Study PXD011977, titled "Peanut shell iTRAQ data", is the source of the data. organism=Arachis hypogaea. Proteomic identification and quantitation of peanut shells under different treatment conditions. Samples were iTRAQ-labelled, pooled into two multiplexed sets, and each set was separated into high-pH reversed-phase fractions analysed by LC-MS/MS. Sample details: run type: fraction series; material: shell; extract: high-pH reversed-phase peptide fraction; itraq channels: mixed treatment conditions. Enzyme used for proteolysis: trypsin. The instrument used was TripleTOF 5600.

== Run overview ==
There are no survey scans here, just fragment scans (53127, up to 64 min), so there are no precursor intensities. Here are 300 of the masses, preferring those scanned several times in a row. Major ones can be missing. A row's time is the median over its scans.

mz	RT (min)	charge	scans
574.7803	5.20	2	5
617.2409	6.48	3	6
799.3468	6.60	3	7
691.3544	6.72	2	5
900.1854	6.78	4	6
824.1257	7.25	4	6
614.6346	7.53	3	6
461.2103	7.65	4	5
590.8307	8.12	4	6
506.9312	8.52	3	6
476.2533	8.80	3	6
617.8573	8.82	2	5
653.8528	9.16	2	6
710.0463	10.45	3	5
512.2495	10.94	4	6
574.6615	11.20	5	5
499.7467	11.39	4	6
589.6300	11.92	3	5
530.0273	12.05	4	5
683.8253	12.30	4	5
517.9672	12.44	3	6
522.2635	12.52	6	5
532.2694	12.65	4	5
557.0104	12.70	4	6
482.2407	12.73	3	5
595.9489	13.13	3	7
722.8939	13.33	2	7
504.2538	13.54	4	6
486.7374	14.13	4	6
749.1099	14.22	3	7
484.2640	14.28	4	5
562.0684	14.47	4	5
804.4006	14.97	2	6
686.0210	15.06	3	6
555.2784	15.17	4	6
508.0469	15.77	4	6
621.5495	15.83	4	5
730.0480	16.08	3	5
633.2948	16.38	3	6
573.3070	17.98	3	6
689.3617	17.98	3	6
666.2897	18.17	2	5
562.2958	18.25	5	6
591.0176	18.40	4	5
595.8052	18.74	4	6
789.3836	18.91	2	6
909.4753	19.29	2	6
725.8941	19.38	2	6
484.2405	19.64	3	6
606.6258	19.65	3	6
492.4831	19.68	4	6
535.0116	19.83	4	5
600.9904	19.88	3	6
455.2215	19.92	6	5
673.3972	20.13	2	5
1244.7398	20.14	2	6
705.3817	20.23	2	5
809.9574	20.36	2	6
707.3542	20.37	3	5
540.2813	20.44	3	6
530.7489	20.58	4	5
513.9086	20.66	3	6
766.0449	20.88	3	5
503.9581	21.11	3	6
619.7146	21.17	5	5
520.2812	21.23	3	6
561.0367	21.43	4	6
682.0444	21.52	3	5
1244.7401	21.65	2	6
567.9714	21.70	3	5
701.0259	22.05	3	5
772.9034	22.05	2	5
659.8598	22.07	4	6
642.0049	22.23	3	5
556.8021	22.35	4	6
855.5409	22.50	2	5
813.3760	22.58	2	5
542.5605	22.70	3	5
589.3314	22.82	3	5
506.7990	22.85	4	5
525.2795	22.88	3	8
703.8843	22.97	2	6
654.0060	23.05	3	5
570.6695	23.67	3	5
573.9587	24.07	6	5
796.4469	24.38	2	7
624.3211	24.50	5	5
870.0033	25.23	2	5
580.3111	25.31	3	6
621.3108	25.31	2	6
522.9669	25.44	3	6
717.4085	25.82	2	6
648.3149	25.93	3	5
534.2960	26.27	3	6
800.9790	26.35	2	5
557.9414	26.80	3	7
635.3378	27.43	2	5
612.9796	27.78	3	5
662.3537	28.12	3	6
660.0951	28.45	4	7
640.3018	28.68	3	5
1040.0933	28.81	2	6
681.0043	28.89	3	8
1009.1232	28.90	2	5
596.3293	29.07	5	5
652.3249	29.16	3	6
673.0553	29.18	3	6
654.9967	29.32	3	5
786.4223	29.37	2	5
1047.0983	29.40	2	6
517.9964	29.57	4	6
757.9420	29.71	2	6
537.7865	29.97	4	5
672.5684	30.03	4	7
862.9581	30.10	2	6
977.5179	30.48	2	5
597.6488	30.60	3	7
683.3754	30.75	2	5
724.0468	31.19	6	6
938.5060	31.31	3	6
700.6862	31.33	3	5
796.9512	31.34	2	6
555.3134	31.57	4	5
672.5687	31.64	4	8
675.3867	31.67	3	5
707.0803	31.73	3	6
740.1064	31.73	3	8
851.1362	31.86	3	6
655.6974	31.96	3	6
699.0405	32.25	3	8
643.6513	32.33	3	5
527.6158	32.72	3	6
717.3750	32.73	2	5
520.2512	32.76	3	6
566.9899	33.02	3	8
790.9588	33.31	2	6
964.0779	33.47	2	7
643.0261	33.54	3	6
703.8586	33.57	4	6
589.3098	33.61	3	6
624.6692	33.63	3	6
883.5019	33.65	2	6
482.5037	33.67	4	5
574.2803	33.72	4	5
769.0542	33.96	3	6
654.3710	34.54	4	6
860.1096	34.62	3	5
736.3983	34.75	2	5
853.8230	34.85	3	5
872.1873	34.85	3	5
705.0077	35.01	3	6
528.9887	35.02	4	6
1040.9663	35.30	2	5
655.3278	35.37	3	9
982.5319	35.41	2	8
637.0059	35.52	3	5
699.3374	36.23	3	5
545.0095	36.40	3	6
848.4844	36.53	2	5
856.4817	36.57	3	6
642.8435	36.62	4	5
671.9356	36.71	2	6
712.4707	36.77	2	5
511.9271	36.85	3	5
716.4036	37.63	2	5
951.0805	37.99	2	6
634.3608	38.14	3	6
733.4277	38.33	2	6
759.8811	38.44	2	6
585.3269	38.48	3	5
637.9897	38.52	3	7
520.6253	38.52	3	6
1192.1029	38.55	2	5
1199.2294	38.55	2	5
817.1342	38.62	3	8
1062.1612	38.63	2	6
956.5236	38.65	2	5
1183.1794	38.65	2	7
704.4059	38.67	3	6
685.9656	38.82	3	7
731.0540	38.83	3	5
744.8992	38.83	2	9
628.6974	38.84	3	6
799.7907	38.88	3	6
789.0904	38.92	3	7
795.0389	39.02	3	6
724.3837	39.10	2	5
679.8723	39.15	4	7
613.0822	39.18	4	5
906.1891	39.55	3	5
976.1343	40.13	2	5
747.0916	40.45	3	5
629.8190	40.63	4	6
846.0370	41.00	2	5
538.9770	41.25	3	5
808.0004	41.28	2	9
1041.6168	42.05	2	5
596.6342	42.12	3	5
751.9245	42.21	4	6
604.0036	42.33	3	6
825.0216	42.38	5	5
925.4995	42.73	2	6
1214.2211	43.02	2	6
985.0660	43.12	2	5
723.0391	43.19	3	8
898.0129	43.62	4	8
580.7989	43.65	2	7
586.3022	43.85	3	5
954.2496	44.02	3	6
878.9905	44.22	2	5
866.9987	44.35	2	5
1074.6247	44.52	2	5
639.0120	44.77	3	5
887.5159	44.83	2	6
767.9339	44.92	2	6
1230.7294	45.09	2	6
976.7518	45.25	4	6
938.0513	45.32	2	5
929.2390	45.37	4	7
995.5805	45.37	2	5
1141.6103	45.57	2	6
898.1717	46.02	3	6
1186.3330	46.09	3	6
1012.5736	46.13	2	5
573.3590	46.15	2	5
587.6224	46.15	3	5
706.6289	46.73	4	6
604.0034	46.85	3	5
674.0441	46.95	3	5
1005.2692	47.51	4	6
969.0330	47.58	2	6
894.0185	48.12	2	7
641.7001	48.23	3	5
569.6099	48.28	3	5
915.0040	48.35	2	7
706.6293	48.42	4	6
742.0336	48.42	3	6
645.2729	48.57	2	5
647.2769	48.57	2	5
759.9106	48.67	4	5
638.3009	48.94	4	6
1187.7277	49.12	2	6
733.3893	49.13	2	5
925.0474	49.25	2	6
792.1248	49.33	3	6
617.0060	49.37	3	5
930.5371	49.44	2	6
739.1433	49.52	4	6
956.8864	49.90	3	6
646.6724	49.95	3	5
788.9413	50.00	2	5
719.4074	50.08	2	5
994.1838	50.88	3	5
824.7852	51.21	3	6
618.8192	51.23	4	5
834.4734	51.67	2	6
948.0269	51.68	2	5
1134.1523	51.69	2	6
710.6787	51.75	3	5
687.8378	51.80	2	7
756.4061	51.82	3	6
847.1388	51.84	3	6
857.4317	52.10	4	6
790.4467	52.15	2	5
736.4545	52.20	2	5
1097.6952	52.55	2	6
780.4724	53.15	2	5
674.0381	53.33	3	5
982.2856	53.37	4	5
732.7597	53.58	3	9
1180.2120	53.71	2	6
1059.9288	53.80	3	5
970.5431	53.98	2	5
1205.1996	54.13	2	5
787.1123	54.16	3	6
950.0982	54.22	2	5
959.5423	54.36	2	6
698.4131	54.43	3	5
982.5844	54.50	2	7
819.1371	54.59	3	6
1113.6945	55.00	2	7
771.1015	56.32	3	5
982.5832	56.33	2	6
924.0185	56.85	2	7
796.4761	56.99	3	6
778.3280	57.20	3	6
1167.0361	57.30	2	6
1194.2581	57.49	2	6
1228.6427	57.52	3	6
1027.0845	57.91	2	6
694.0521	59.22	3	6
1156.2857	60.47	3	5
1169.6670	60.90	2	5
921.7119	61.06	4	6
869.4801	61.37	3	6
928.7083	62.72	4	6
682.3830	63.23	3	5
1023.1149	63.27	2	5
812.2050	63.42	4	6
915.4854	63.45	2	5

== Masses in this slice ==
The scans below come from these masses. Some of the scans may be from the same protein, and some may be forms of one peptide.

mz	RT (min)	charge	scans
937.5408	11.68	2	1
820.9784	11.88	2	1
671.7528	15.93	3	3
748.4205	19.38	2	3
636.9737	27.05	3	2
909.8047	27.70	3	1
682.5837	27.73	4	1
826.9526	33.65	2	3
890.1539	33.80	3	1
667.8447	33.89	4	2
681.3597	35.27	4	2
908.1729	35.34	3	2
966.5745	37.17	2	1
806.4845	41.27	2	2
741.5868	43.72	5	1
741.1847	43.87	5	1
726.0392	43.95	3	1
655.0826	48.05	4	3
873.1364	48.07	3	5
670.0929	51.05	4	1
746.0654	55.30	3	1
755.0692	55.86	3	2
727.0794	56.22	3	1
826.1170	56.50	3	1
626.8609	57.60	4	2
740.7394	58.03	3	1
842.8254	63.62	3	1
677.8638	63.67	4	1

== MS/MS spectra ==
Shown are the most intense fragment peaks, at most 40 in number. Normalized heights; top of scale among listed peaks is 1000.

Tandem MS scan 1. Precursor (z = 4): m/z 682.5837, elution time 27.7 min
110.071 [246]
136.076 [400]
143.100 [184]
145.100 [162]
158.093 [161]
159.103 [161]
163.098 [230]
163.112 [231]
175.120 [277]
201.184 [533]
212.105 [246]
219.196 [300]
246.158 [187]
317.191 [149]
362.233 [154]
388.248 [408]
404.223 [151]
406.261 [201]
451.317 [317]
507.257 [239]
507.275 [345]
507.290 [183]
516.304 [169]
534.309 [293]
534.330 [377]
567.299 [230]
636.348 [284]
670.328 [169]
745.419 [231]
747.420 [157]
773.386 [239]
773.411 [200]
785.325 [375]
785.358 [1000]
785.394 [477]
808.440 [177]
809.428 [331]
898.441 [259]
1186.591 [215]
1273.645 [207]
Peptide candidates: {"[iTRAQ8plex]-SDYDIPTSGLTSGNELHNYIAR": "fairly confident, 90%"}
Fragment ions:
- imm H, 110.071
- imm Y, 136.076
- y1-NH3, 158.093
- y1, 175.120
- y2, 246.158
- b2, 507.275
- y5, 636.348
- b3, 670.328
- y6, 773.411
- b4, 785.358
- b5, 898.441
- y10, 1186.591
- y11, 1273.645

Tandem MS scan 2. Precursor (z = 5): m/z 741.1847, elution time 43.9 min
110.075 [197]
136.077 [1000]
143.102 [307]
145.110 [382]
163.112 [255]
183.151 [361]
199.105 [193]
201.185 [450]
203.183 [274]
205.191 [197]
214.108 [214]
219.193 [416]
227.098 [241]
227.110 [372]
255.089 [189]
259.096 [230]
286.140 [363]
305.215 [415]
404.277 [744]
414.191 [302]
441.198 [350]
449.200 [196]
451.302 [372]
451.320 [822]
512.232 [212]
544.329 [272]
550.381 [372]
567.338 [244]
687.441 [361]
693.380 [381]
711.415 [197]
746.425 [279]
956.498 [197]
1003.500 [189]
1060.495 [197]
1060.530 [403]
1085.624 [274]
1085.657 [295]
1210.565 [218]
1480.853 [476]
Peptide candidates: {"[iTRAQ8plex]-VYGSYEGVVEDPEVDAVYMPLPTSLHVK[iTRAQ8plex]": "fairly confident, 90%"}
Fragment ions:
- imm Y, 136.077
- EGV internal, 286.140
- b1, 404.277
- VEDP internal, 441.198
- YEGV internal, 449.200
- y1, 451.320
- PEVDA internal, 512.232
- y2, 550.381
- b2, 567.338
- y3, 687.441
- b4-H2O, 693.380
- b6, 1003.500
- b7, 1060.530
- y7, 1085.657

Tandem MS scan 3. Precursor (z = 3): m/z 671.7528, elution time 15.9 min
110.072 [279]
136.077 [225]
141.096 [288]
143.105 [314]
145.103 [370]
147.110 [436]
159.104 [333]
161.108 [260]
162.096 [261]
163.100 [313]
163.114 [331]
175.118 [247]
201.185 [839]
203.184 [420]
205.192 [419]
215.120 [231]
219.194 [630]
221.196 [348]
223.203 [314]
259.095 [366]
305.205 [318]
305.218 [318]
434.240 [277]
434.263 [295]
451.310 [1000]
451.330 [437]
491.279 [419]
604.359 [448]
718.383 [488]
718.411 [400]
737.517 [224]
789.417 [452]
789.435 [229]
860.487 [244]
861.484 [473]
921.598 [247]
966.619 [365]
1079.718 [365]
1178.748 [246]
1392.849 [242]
Peptide candidates: {"[iTRAQ8plex]-K[iTRAQ8plex]TQLVVDAVK[iTRAQ8plex]": "confident, 98%"}
Fragment ions:
- y1, 451.310
- b1, 737.517
- b3, 966.619
- b4, 1079.718
- b5, 1178.748
- b7, 1392.849

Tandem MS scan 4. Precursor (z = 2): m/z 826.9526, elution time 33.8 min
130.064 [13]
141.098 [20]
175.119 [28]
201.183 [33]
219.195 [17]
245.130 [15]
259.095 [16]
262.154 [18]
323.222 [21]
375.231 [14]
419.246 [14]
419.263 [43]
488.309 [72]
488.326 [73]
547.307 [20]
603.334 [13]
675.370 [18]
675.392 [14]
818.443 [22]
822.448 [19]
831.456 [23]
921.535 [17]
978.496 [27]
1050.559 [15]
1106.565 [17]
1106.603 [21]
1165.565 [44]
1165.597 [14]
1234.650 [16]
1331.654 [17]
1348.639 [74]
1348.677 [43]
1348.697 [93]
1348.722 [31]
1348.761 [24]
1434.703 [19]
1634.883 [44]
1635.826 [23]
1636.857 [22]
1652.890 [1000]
Peptide candidates: {"[iTRAQ8plex]-NQQFVEDILSR": "confident, 99%"}
Fragment ions:
- y1, 175.119
- y2, 262.154
- y3, 375.231
- b1, 419.263
- y4, 488.326
- b2, 547.307
- y5, 603.334
- b3, 675.370
- p-NH3++, 818.443
- b4, 822.448
- y7, 831.456
- b6, 1050.559
- y9, 1106.603
- b7, 1165.565
- y10, 1234.650
- p, 1652.890

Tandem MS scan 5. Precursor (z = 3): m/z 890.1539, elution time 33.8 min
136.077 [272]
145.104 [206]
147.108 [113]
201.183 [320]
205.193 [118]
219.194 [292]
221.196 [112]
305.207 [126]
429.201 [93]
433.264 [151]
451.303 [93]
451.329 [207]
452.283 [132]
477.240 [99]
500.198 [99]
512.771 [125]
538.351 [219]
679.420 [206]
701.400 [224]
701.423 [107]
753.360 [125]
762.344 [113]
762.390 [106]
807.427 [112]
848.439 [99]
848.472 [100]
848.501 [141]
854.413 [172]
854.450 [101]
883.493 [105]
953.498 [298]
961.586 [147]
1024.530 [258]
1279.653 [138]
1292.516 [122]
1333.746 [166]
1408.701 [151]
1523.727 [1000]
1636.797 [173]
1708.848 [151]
Peptide candidates: {"[iTRAQ8plex]-DRFTEAPSAEDLALFYSK[iTRAQ8plex]": "confident, 99%"}
Fragment ions:
- imm Y, 136.077
- AEDL internal, 429.201
- PSAED internal, 500.198
- b6++, 512.771
- y2, 538.351
- y3, 701.423
- b11-H2O++, 753.360
- b4-NH3, 807.427
- y4, 848.472
- b13++, 854.413
- b5, 953.498
- b6, 1024.530
- b9, 1279.653
- b10, 1408.701
- b11, 1523.727
- b12, 1636.797

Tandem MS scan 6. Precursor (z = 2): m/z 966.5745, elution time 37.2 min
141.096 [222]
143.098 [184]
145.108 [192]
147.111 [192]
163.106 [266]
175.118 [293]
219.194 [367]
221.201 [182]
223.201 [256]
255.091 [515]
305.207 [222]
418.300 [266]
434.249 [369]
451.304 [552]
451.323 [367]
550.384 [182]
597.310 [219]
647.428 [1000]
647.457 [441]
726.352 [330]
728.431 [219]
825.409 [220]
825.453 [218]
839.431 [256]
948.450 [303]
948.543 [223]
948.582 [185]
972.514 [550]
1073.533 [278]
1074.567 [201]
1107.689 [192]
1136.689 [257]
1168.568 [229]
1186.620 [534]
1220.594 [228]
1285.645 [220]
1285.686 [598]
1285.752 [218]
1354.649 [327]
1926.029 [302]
Peptide candidates: {"[iTRAQ8plex]-EYEVFTIVPVK[iTRAQ8plex]": "confident, 99%"}
Fragment ions:
- intact tag, 305.207
- b1, 434.249
- y1, 451.323
- y2, 550.384
- b2, 597.310
- y3, 647.428
- b3, 726.352
- b4, 825.409
- b6, 1073.533
- y7, 1107.689
- b7, 1186.620
- b8, 1285.686

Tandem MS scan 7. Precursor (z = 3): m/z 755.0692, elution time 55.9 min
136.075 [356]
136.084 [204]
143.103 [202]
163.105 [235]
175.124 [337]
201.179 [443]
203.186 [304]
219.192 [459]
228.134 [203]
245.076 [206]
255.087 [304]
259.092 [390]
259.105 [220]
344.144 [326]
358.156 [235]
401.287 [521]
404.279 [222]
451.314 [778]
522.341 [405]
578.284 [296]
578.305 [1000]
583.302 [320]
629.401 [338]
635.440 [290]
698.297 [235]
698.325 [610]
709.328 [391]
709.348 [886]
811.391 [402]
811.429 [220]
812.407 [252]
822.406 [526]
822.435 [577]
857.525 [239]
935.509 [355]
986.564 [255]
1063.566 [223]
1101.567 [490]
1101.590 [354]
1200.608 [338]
Peptide candidates: {"[iTRAQ8plex]-SADMLLQVDELDLDLIR": "confident, 99%"}
Fragment ions:
- VDE internal, 344.144
- y3, 401.287
- b3, 578.305
- y5, 629.401
- b4, 709.348
- b5, 822.435
- y7, 857.525
- b6, 935.509
- y8, 986.564
- b7, 1063.566
- y9, 1101.590

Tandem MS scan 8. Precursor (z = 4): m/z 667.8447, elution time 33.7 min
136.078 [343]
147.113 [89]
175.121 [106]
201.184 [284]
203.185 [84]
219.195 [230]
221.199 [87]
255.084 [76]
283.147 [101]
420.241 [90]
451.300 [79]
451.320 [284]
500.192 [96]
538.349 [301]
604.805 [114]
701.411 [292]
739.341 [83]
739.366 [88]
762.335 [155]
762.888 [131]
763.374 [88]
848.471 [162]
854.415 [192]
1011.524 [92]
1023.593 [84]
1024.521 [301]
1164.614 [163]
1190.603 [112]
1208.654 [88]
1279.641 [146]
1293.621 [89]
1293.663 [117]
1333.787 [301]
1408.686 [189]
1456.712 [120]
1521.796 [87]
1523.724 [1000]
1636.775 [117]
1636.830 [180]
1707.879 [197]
Same neutral mass as scan 5, in a different charge state and at about the same time. Shared peaks include that scan's b9, b10, b11, b12, b13++, y2, y3 and y4.
Peptide candidates: {"[iTRAQ8plex]-DRFTEAPSAEDLALFYSK[iTRAQ8plex]": "confident, 99%"}
Fragment ions:
- imm Y, 136.078
- b1, 420.241
- y1, 451.320
- y2, 538.349
- b8++, 604.805
- y3, 701.411
- y4, 848.471
- b13++, 854.415
- b6, 1024.521
- b8-H2O, 1190.603
- b9, 1279.641
- b10, 1408.686
- b11, 1523.724
- b12, 1636.830
- b13, 1707.879

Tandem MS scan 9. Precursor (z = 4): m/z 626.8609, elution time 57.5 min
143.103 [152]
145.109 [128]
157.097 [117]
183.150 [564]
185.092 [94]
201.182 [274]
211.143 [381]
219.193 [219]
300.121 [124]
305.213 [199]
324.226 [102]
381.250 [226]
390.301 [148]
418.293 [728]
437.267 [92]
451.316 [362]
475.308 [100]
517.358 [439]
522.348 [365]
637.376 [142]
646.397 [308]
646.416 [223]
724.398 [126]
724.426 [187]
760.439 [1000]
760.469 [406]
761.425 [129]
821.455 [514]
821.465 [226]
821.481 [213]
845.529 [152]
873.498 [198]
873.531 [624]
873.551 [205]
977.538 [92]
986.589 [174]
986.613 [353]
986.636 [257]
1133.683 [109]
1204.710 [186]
Peptide candidates: none found

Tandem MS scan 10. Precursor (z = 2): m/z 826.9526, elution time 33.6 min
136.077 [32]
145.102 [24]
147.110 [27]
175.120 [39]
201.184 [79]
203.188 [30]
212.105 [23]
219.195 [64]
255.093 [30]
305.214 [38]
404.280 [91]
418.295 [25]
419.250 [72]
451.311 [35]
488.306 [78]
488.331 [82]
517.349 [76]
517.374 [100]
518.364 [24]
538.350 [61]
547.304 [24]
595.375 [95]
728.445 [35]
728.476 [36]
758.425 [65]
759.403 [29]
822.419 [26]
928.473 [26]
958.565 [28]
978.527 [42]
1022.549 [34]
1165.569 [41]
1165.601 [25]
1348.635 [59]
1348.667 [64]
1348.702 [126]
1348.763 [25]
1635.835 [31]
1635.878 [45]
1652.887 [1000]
The same precursor as scan 4 and at about the same time. Recurring here: that scan's b2, b7 and y1.
Peptide candidates: {"[iTRAQ8plex]-NQQFVEDILSR": "fairly confident, 90%"}
Fragment ions:
- y1, 175.120
- b1, 419.250
- y4, 488.306
- b2, 547.304
- b4, 822.419
- y8, 978.527
- b7, 1165.569
- p, 1652.887

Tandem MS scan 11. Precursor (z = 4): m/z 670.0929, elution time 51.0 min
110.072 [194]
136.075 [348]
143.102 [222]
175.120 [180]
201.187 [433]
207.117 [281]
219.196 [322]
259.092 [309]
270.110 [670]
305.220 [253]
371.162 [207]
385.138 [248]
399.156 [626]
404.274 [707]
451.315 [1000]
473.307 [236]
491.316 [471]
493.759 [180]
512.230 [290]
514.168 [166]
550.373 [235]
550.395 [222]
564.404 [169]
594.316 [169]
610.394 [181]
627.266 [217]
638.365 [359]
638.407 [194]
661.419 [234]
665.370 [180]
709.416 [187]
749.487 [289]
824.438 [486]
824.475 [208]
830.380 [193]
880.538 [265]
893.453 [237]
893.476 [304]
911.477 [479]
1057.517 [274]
Peptide candidates: {"[iTRAQ8plex]-VSFADSFIDPGDEIMAQVK[iTRAQ8plex]": "confident, 99%"}
Fragment ions:
- DPG internal, 270.110
- DPGD internal, 385.138
- b1, 404.274
- y1, 451.315
- b2-H2O, 473.307
- b2, 491.316
- y2, 550.395
- a3, 610.394
- y3-NH3, 661.419
- b4, 709.416
- y4, 749.487
- b5, 824.438
- y5, 880.538
- b6-H2O, 893.476
- b6, 911.477

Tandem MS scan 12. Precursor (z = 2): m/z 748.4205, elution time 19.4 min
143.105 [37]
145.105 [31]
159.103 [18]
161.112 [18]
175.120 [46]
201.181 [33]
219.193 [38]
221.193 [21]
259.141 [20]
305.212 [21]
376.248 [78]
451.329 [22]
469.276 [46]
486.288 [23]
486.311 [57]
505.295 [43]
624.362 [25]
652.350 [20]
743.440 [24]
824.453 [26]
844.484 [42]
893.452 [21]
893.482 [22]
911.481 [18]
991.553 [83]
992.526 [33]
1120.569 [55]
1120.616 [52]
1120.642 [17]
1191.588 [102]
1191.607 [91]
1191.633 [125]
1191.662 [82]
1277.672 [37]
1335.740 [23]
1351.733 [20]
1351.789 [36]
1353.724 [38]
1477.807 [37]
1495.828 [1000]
Peptide candidates: {"[iTRAQ8plex]-AEFTASVPLTR": "confident, 99%"}
Fragment ions:
- y1, 175.120
- y2-NH3, 259.141
- intact tag, 305.212
- b1, 376.248
- y4-NH3, 469.276
- y4, 486.311
- b2, 505.295
- a3, 624.362
- b3, 652.350
- y7, 743.440
- b5, 824.453
- y8, 844.484
- b6-H2O, 893.482
- b6, 911.481
- y9, 991.553
- b7-H2O, 992.526
- y10, 1120.616

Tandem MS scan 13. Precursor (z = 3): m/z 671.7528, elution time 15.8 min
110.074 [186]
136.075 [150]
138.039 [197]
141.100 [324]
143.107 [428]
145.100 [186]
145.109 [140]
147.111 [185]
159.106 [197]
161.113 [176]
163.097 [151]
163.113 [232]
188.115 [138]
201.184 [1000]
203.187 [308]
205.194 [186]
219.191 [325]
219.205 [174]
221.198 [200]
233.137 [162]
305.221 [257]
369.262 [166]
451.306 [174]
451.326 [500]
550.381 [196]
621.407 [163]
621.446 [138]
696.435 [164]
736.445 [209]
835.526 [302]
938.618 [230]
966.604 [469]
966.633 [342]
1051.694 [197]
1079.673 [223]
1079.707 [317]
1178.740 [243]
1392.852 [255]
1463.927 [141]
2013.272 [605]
The same precursor as scan 3 and at about the same time. Shared peaks include scan 3's b3, b4 and b7.
Peptide candidates: {"[iTRAQ8plex]-K[iTRAQ8plex]TQLVVDAVK[iTRAQ8plex]": "confident, 99%"}
Fragment ions:
- b1++, 369.262
- y1, 451.326
- y2, 550.381
- y4, 736.445
- y5, 835.526
- a3, 938.618
- b3, 966.633
- b4, 1079.707
- b7, 1392.852
- b8, 1463.927

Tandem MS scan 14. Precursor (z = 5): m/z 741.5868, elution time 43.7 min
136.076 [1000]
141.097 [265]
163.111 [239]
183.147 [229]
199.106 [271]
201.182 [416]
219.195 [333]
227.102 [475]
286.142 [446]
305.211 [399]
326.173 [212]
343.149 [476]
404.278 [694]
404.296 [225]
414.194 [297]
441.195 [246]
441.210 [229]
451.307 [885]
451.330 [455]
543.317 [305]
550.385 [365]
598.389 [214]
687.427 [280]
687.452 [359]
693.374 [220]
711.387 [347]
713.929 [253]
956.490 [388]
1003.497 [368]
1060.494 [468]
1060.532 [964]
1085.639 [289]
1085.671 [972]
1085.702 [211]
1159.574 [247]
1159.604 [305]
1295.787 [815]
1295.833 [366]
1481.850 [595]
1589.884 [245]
Peptide candidates: {"[iTRAQ8plex]-VYGSYEGVVEDPEVDAVYMPLPTSLHVK[iTRAQ8plex] with an M+2 precursor": "fairly confident, 90%"}
Fragment ions:
- imm Y, 136.076
- PT internal, 199.106
- PE internal, 227.102
- intact tag, 305.211
- PEV internal, 326.173
- b1, 404.278
- VEDP internal, 441.195
- y2, 550.385
- y3, 687.452
- b4-H2O, 693.374
- b4, 711.387
- y10++, 713.929
- b6, 1003.497
- b7, 1060.532
- y7, 1085.671
- b8, 1159.604
- y9, 1295.787
- y11, 1589.884

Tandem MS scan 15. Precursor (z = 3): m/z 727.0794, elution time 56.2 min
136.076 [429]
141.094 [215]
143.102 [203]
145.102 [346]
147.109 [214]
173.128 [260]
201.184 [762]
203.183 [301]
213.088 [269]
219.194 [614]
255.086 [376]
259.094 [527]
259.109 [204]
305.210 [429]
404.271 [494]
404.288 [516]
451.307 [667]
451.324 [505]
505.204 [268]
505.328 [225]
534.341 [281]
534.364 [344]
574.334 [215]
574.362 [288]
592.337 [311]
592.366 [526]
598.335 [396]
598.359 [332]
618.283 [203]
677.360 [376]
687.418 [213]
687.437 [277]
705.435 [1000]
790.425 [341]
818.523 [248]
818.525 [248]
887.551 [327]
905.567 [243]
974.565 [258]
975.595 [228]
Peptide candidates: {"[iTRAQ8plex]-VTSLLSSLEFSIM[Oxidation]K[iTRAQ8plex]": "confident, 99%"}
Fragment ions:
- b1, 404.288
- y1, 451.324
- b2, 505.328
- y2-CH4SO, 534.364
- b3-H2O, 574.362
- b3, 592.366
- y2, 598.359
- b4-H2O, 687.437
- b4, 705.435
- b5, 818.525
- b6-H2O, 887.551
- b6, 905.567
- b7-H2O, 974.565

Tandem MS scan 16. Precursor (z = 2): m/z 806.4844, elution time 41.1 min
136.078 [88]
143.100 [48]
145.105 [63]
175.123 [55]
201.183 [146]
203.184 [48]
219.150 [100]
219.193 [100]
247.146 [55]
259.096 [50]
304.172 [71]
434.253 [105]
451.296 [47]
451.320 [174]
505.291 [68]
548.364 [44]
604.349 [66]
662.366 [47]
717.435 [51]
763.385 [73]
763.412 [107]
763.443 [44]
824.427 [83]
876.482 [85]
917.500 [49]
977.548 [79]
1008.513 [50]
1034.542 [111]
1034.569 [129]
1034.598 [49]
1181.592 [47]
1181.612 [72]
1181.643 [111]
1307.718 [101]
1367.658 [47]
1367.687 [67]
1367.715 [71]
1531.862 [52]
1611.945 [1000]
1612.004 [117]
Peptide candidates: {"[iTRAQ8plex]-EAVLEAMLK[iTRAQ8plex]": "leaning, 65%", "something unlisted": "doubtful, 35%"}
Fragment ions:
- b1, 434.253
- y1, 451.320
- b2, 505.291
- b3, 604.349
- b4, 717.435
- p, 1611.945

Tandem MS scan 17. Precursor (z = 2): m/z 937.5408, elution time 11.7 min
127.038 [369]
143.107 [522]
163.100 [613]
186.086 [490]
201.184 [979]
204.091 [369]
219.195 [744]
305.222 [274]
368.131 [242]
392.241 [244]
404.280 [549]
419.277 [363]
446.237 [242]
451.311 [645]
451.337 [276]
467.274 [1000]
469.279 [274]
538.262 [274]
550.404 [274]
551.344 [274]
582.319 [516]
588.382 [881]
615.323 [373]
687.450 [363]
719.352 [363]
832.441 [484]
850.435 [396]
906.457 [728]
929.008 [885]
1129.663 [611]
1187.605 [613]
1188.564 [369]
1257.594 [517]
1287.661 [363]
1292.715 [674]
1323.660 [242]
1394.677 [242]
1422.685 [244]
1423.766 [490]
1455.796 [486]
Peptide candidates: {"[iTRAQ8plex]-NYYSNLQVHK[iTRAQ8plex]": "confident, 99%"}
Fragment ions:
- y1, 451.311
- b2, 582.319
- y2, 588.382
- y3, 687.450
- p-NH3++, 929.008
- y7, 1129.663
- b7, 1187.605
- y8, 1292.715
- y9, 1455.796

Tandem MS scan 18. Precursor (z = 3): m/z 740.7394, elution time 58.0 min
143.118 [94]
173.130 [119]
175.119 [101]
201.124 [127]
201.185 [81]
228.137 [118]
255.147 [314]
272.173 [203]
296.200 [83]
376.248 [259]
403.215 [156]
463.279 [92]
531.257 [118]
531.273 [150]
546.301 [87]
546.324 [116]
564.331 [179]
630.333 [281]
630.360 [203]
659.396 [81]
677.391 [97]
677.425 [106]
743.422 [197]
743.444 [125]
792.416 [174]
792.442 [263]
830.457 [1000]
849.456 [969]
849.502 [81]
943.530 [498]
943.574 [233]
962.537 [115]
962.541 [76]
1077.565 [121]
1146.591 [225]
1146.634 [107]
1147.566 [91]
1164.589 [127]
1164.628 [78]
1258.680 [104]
Peptide candidates: {"[iTRAQ8plex]-ASTLDGIDSLLSIVQMPR": "confident, 99%"}
Fragment ions:
- SL-CO internal, 173.130
- y1, 175.119
- SL internal, 201.124
- y2-NH3, 255.147
- y2, 272.173
- b1, 376.248
- y3, 403.215
- b2, 463.279
- y4, 531.273
- b3-H2O, 546.324
- b3, 564.331
- y5, 630.333
- b4-H2O, 659.396
- y12-H2O++, 677.391
- b4, 677.425
- y6, 743.422
- b5, 792.442
- y7, 830.457
- b6, 849.456
- y8, 943.530
- b7, 962.541
- b8, 1077.565
- b9-H2O, 1146.591
- b9, 1164.589
- y11, 1258.680

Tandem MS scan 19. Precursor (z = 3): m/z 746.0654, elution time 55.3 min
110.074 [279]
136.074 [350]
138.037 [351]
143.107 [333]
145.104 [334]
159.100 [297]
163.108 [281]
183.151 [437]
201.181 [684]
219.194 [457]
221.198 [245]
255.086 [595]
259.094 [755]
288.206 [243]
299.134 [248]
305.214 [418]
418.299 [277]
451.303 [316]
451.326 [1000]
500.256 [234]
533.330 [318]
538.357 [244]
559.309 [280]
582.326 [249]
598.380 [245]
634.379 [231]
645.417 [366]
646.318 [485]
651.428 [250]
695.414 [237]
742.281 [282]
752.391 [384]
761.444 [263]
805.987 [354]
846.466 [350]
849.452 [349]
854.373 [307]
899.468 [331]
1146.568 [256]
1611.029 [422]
Peptide candidates: {"[iTRAQ8plex]-ASTLDGIDSLLSIVQM[Oxidation]PR": "tentative, 60%", "something unlisted": "tentative, 40%"}
Fragment ions:
- intact tag, 305.214
- y7, 846.466
- b6, 849.452

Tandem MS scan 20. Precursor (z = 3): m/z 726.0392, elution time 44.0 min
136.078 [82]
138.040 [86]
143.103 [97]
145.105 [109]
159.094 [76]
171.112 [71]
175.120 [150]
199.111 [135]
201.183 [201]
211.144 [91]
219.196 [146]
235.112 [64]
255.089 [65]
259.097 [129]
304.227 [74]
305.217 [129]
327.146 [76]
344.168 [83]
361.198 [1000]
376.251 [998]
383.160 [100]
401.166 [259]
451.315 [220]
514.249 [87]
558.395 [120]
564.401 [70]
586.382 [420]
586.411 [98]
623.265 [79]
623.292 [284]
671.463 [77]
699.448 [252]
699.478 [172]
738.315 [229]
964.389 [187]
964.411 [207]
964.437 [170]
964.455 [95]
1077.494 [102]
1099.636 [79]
Peptide candidates: {"[iTRAQ8plex]-APILPTSDLPEN[Deamidated]FDWR": "confident, 99%"}
Fragment ions:
- imm W, 159.094
- y1, 175.120
- PI internal, 211.144
- y2-NH3, 344.168
- y2, 361.198
- b1, 376.251
- PTSD internal, 401.166
- PTSDL internal, 514.249
- a3, 558.395
- b3, 586.382
- y4, 623.292
- b4, 699.478
- y5, 738.315
- y7, 964.411
- y8, 1077.494
- b8, 1099.636

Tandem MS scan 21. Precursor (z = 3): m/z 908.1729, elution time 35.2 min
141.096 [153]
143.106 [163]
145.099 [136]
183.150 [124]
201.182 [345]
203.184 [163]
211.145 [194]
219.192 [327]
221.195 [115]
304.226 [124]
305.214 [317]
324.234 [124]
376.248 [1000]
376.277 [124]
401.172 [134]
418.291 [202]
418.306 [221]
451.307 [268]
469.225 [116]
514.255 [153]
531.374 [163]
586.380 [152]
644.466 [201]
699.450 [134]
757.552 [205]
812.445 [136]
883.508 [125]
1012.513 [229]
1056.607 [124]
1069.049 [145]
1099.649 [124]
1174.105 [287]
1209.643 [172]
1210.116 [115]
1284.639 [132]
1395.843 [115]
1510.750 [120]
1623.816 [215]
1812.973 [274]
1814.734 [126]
Against scan 20, this peptide measures about 546.40 Da heavier. The peaks in common include that scan's b1, b3 and b8.
Peptide candidates: {"[iTRAQ8plex]-APILPTSDLPENFDWRDK[iTRAQ8plex]": "fairly confident, 90%"}
Fragment ions:
- b1, 376.248
- y1, 451.307
- b3, 586.380
- y14++, 1012.513
- y15++, 1069.049
- b8, 1099.649
- y17++, 1174.105
- y7, 1284.639
- y9, 1510.750
- y10, 1623.816

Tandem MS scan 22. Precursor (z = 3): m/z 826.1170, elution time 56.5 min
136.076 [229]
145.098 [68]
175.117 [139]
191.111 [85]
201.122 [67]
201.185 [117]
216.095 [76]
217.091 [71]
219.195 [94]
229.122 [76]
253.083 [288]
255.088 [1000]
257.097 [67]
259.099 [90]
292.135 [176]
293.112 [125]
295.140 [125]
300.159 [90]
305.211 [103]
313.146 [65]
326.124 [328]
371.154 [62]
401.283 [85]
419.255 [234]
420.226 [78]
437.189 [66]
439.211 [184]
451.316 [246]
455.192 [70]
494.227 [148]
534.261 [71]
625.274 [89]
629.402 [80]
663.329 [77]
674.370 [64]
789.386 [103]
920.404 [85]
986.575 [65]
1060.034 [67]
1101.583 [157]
Peptide candidates: {"[iTRAQ8plex]-NPSADMLLQVDELDLDLIR with an M+2 precursor": "leaning, 75%", "something unlisted": "doubtful, 25%"}
Fragment ions:
- y1, 175.117
- intact tag, 305.211
- y3, 401.283
- b1, 419.255
- y5, 629.402
- b4, 674.370
- b5, 789.386
- y9, 1101.583

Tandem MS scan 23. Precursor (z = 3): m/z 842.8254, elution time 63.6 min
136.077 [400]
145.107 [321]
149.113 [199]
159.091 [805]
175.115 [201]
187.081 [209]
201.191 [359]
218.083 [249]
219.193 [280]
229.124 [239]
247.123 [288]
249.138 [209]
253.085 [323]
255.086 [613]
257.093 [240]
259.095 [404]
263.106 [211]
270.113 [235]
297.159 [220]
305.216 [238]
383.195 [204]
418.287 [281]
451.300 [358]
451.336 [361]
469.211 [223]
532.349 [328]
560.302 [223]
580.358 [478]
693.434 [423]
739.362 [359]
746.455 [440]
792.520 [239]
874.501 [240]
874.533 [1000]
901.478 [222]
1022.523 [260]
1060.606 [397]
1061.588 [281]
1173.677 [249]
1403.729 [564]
Peptide candidates: {"[iTRAQ8plex]-INTLQWILGEFDVLEK[iTRAQ8plex]": "fairly confident, 90%"}
Fragment ions:
- imm W, 159.091
- b2, 532.349
- y2, 580.358
- y3, 693.434
- y4, 792.520
- b5, 874.533
- b6, 1060.606
- b7, 1173.677

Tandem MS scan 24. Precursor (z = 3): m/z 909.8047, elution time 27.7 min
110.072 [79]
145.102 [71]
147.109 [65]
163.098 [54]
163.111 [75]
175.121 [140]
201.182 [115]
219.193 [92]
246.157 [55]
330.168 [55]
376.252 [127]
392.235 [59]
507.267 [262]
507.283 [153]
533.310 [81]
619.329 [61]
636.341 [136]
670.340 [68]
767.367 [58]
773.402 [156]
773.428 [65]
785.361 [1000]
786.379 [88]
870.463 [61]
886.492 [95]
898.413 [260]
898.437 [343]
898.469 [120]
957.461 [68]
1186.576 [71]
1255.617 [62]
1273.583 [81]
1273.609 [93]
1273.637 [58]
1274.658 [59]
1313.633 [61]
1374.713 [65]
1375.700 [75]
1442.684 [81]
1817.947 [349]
The same neutral mass as scan 1, at another charge and at about the same time. The peaks in common include that scan's b4, b5, y1, y2, y5, y6, y10 and y11.
Peptide candidates: {"[iTRAQ8plex]-SDYDIPTSGLTSGNELHNYIAR": "confident, 99%"}
Fragment ions:
- imm H, 110.072
- y1, 175.121
- y2, 246.157
- b2, 507.267
- y5-NH3, 619.329
- y5, 636.341
- b3, 670.340
- y6, 773.402
- b4, 785.361
- y7, 886.492
- b5, 898.437
- y10, 1186.576
- y11-H2O, 1255.617
- y11, 1273.637

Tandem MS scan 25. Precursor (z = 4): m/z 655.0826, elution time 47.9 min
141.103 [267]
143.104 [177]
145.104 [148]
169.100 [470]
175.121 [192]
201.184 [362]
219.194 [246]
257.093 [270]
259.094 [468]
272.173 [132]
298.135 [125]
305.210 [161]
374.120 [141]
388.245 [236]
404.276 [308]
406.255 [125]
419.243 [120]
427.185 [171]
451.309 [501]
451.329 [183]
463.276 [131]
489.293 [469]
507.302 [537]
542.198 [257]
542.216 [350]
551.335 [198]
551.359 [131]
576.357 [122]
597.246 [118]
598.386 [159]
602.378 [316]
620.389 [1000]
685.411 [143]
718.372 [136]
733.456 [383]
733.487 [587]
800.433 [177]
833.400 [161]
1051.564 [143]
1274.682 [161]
Peptide candidates: {"[iTRAQ8plex]-TTILPAEEDMPAIMDSFK[iTRAQ8plex]": "fairly confident, 90%"}
Fragment ions:
- PAE internal, 298.135
- intact tag, 305.210
- b1, 406.255
- y1, 451.309
- b2-H2O, 489.293
- b2, 507.302
- y2, 598.386
- b3-H2O, 602.378
- b3, 620.389
- y3, 685.411
- b4, 733.487
- y4, 800.433
- b9, 1274.682

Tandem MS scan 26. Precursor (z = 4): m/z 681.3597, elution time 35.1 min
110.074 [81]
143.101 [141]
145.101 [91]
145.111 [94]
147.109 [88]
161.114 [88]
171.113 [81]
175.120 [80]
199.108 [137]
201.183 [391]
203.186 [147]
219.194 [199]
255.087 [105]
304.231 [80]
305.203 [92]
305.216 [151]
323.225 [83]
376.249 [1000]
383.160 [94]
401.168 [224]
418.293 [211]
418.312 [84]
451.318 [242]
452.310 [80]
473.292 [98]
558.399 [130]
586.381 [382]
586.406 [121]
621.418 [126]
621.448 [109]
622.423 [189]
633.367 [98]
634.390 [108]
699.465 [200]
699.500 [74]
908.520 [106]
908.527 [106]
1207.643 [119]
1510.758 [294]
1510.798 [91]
The same neutral mass as scan 21, in a different charge state and at about the same time. Shared peaks include that scan's b1, b3, y1 and y9.
Peptide candidates: {"[iTRAQ8plex]-APILPTSDLPENFDWRDK[iTRAQ8plex]": "fairly confident, 90%"}
Fragment ions:
- b1, 376.249
- PTSD internal, 401.168
- y1, 451.318
- a3, 558.399
- b3, 586.381
- b4, 699.465
- y4, 908.527
- y9, 1510.758

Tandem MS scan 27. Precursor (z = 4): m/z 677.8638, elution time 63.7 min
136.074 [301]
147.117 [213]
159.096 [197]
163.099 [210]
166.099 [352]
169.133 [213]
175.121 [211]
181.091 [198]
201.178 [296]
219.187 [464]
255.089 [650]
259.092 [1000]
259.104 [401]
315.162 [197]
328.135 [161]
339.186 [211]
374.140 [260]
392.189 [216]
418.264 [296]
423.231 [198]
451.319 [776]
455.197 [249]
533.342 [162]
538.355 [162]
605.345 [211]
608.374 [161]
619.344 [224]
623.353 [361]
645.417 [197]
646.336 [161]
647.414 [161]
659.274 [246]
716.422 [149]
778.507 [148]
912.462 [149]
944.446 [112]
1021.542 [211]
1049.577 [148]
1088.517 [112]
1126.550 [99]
Peptide candidates: no reliable match

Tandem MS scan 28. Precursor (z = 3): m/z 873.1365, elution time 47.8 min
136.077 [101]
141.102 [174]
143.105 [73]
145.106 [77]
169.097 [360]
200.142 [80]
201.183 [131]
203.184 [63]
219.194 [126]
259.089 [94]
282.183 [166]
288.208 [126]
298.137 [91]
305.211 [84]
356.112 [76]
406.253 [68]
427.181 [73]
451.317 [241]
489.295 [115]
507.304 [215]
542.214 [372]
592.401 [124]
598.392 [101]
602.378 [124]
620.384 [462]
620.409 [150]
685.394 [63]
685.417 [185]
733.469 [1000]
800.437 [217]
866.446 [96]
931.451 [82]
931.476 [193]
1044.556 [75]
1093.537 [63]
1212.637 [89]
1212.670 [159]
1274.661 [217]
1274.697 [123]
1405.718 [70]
Same neutral mass as scan 25, at another charge and at about the same time. The peaks in common include that scan's b2, b3, b4, b9, y1, y2, y3 and y4.
Peptide candidates: {"[iTRAQ8plex]-TTILPAEEDMPAIMDSFK[iTRAQ8plex]": "confident, 99%"}
Fragment ions:
- PA-CO internal, 141.102
- PA internal, 169.097
- EE internal, 259.089
- PAE internal, 298.137
- intact tag, 305.211
- b1, 406.253
- PAEE internal, 427.181
- y1, 451.317
- b2-H2O, 489.295
- b2, 507.304
- a3, 592.401
- y2, 598.392
- b3-H2O, 602.378
- b3, 620.384
- y3, 685.417
- b4, 733.469
- y4, 800.437
- y5, 931.476
- y6, 1044.556
- y8, 1212.670
- b9, 1274.661
- b10, 1405.718

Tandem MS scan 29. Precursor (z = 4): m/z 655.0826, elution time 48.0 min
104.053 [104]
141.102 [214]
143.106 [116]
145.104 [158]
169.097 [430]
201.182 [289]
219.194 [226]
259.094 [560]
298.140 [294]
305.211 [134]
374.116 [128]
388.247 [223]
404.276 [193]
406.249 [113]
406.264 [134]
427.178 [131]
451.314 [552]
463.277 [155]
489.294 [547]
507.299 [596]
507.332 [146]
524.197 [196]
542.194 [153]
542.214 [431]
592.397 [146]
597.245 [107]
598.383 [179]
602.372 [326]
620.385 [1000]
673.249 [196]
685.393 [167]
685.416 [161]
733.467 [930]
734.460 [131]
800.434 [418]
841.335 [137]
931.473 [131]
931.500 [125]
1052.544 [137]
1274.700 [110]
Same precursor as scan 25 and at about the same time. Shared peaks include that scan's b1, b2, b3, b9, y1, y2, y3 and y4.
Peptide candidates: {"[iTRAQ8plex]-TTILPAEEDMPAIMDSFK[iTRAQ8plex]": "confident, 99%"}
Fragment ions:
- imm M, 104.053
- PA-CO internal, 141.102
- PA internal, 169.097
- intact tag, 305.211
- EED internal, 374.116
- b1, 406.264
- PAEE internal, 427.178
- y1, 451.314
- b2-H2O, 489.294
- b2, 507.299
- a3, 592.397
- y2, 598.383
- b3-H2O, 602.372
- b3, 620.385
- y3, 685.416
- b4, 733.467
- y4, 800.434
- y5, 931.473
- b9, 1274.700

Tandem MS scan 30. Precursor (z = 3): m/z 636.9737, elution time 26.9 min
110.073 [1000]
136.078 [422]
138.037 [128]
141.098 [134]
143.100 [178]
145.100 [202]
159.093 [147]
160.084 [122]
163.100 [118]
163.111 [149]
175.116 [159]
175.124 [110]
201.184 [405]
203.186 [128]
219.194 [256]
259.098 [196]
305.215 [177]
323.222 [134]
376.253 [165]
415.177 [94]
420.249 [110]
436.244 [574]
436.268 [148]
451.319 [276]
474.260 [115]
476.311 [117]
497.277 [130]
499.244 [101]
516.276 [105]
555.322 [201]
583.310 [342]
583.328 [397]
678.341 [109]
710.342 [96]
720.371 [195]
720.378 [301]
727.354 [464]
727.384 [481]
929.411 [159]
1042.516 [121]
Peptide candidates: {"[iTRAQ8plex]-MFHFISDPNHFGR": "confident, 99%"}
Fragment ions:
- imm H, 110.073
- y1, 175.116
- y4-NH3, 499.244
- y4, 516.276
- a2, 555.322
- b2, 583.328
- y6-NH3, 710.342
- b3, 720.378
- y6, 727.354
- y8, 929.411
- y9, 1042.516

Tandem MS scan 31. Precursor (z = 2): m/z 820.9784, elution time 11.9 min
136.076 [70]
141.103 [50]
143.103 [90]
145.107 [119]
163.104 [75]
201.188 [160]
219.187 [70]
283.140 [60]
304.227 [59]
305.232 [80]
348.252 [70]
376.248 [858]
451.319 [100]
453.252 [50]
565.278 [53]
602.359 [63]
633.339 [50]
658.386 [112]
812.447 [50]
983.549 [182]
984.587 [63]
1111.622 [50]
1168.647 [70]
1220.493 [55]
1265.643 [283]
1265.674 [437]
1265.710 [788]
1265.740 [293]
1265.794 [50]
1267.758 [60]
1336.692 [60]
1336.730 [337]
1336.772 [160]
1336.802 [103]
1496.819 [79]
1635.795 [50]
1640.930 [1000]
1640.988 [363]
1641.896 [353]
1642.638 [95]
Peptide candidates: {"[iTRAQ8plex]-APGGAPANVAVGISR": "fairly confident, 90%"}
Fragment ions:
- PAN internal, 283.140
- a1, 348.252
- b1, 376.248
- y6, 602.359
- b5, 658.386
- p-NH3++, 812.447
- y10, 983.549
- y12, 1111.622
- y13, 1168.647
- y14, 1265.710
- p, 1640.930

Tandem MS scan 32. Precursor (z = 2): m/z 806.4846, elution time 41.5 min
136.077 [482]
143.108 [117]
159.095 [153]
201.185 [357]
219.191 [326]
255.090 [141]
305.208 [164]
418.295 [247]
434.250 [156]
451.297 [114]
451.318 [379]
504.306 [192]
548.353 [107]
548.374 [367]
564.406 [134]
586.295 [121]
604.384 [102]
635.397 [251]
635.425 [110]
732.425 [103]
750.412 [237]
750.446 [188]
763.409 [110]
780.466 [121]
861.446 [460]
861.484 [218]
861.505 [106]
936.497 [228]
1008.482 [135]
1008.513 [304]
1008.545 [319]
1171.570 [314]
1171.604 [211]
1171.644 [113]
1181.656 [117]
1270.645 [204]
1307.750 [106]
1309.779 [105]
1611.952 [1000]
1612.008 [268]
Peptide candidates: {"[iTRAQ8plex]-EAVLEAMLK[iTRAQ8plex]": "doubtful, 35%", "[iTRAQ8plex]-LVHC[Carbamidomethyl]YALK[iTRAQ8plex]": "doubtful, 10%", "something unlisted": "tentative, 55%"}
Different peptides fit this precursor.
Fragment ions under the best match:
- b1, 434.250
- y1, 451.318
- y2, 564.406
- p, 1611.952

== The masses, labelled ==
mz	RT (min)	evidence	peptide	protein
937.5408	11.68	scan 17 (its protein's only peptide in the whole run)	[iTRAQ8plex]-NYYSNLQVHK[iTRAQ8plex]	peroxidase (A0A445DIV1) (rests on one peptide)
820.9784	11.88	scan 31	[iTRAQ8plex]-APGGAPANVAVGISR	fructokinase (A0A445C634)
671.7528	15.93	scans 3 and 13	[iTRAQ8plex]-K[iTRAQ8plex]TQLVVDAVK[iTRAQ8plex]	Uncharacterized protein (A0A445CYG4)
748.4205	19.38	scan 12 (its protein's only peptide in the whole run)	[iTRAQ8plex]-AEFTASVPLTR	CBM20 domain-containing protein (A0A444XTP1) (rests on one peptide)
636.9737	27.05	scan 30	[iTRAQ8plex]-MFHFISDPNHFGR	Uncharacterized protein (A0A445CYG4)
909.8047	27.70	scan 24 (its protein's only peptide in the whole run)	[iTRAQ8plex]-SDYDIPTSGLTSGNELHNYIAR	RRM domain-containing protein (A0A444YX85) (rests on one peptide)
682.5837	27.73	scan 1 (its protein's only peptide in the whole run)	[iTRAQ8plex]-SDYDIPTSGLTSGNELHNYIAR	RRM domain-containing protein (A0A444YX85) (rests on one peptide)
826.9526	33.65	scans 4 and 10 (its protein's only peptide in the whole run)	[iTRAQ8plex]-NQQFVEDILSR	Tropinone reductase (A0A445DQP2) (rests on one peptide)
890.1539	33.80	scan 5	[iTRAQ8plex]-DRFTEAPSAEDLALFYSK[iTRAQ8plex]	acylaminoacyl-peptidase (A0A445AJ02)
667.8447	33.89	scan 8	[iTRAQ8plex]-DRFTEAPSAEDLALFYSK[iTRAQ8plex]	acylaminoacyl-peptidase (A0A445AJ02)
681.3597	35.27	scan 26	[iTRAQ8plex]-APILPTSDLPENFDWRDK[iTRAQ8plex]	Cysteine proteinase (A0A444YGD5)
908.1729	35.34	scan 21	[iTRAQ8plex]-APILPTSDLPENFDWRDK[iTRAQ8plex]	Cysteine proteinase (A0A444YGD5)
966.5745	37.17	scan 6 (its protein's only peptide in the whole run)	[iTRAQ8plex]-EYEVFTIVPVK[iTRAQ8plex]	galactinol--sucrose galactosyltransferase (A0A445C2U6) (rests on one peptide)
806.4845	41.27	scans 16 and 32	[iTRAQ8plex]-EAVLEAMLK[iTRAQ8plex] (uncertain)	fructokinase (A0A445C634), if the peptide is right
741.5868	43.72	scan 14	[iTRAQ8plex]-VYGSYEGVVEDPEVDAVYMPLPTSLHVK[iTRAQ8plex] with an M+2 precursor	Uncharacterized protein (A0A445CYG4)
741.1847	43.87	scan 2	[iTRAQ8plex]-VYGSYEGVVEDPEVDAVYMPLPTSLHVK[iTRAQ8plex]	Uncharacterized protein (A0A445CYG4)
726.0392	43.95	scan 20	[iTRAQ8plex]-APILPTSDLPEN[Deamidated]FDWR	Cysteine proteinase (A0A444YGD5)
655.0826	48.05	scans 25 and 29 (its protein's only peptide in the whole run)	[iTRAQ8plex]-TTILPAEEDMPAIMDSFK[iTRAQ8plex]	Aminotransferase class I/classII large domain-containing protein (A0A444Z767) (rests on one peptide)
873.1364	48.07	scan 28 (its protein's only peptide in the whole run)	[iTRAQ8plex]-TTILPAEEDMPAIMDSFK[iTRAQ8plex]	Aminotransferase class I/classII large domain-containing protein (A0A444Z767) (rests on one peptide)
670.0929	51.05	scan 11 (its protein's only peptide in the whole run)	[iTRAQ8plex]-VSFADSFIDPGDEIMAQVK[iTRAQ8plex]	RRM domain-containing protein (A0A444XDJ1) (rests on one peptide)
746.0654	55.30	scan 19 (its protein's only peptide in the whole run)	[iTRAQ8plex]-ASTLDGIDSLLSIVQM[Oxidation]PR (uncertain)	phosphoribosylaminoimidazole carboxylase (A0A444XNG7), if the peptide is right (rests on one peptide)
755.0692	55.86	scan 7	[iTRAQ8plex]-SADMLLQVDELDLDLIR	fructokinase (A0A445C634)
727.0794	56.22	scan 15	[iTRAQ8plex]-VTSLLSSLEFSIM[Oxidation]K[iTRAQ8plex]	acylaminoacyl-peptidase (A0A445AJ02)
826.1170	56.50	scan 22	[iTRAQ8plex]-NPSADMLLQVDELDLDLIR with an M+2 precursor (uncertain)	fructokinase (A0A445C634), if the peptide is right
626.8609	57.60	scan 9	not assigned	-
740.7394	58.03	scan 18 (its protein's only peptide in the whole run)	[iTRAQ8plex]-ASTLDGIDSLLSIVQMPR	phosphoribosylaminoimidazole carboxylase (A0A444XNG7) (rests on one peptide)
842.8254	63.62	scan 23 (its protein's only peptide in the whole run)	[iTRAQ8plex]-INTLQWILGEFDVLEK[iTRAQ8plex]	MHD1 domain-containing protein (A0A445B4M7) (rests on one peptide)
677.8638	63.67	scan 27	not assigned	-

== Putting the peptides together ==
- Scans 2, 3, 13, 14 and 30: 3 peptides of Uncharacterized protein (Ahy_A05g021779, A0A445CYG4). These scans cover residues 60-87, 141-153 and 339-348 of its 362 residues.
- Scans 5, 8 and 15: 2 peptides of acylaminoacyl-peptidase (Ahy_B02g060597, A0A445AJ02). These scans cover residues 491-504 and 678-695 of its 772 residues.
- Scans 7 and 31: 2 peptides of fructokinase (Ahy_A07g032155, A0A445C634). These scans cover residues 98-112 and 176-192 of its 388 residues. Scans 16, 22 and 32 may belong here too.
- Scans 20, 21 and 26: 2 peptides of Cysteine proteinase (Ahy_B06g079858, A0A444YGD5). These scans cover residues 119-136 of its 360 residues.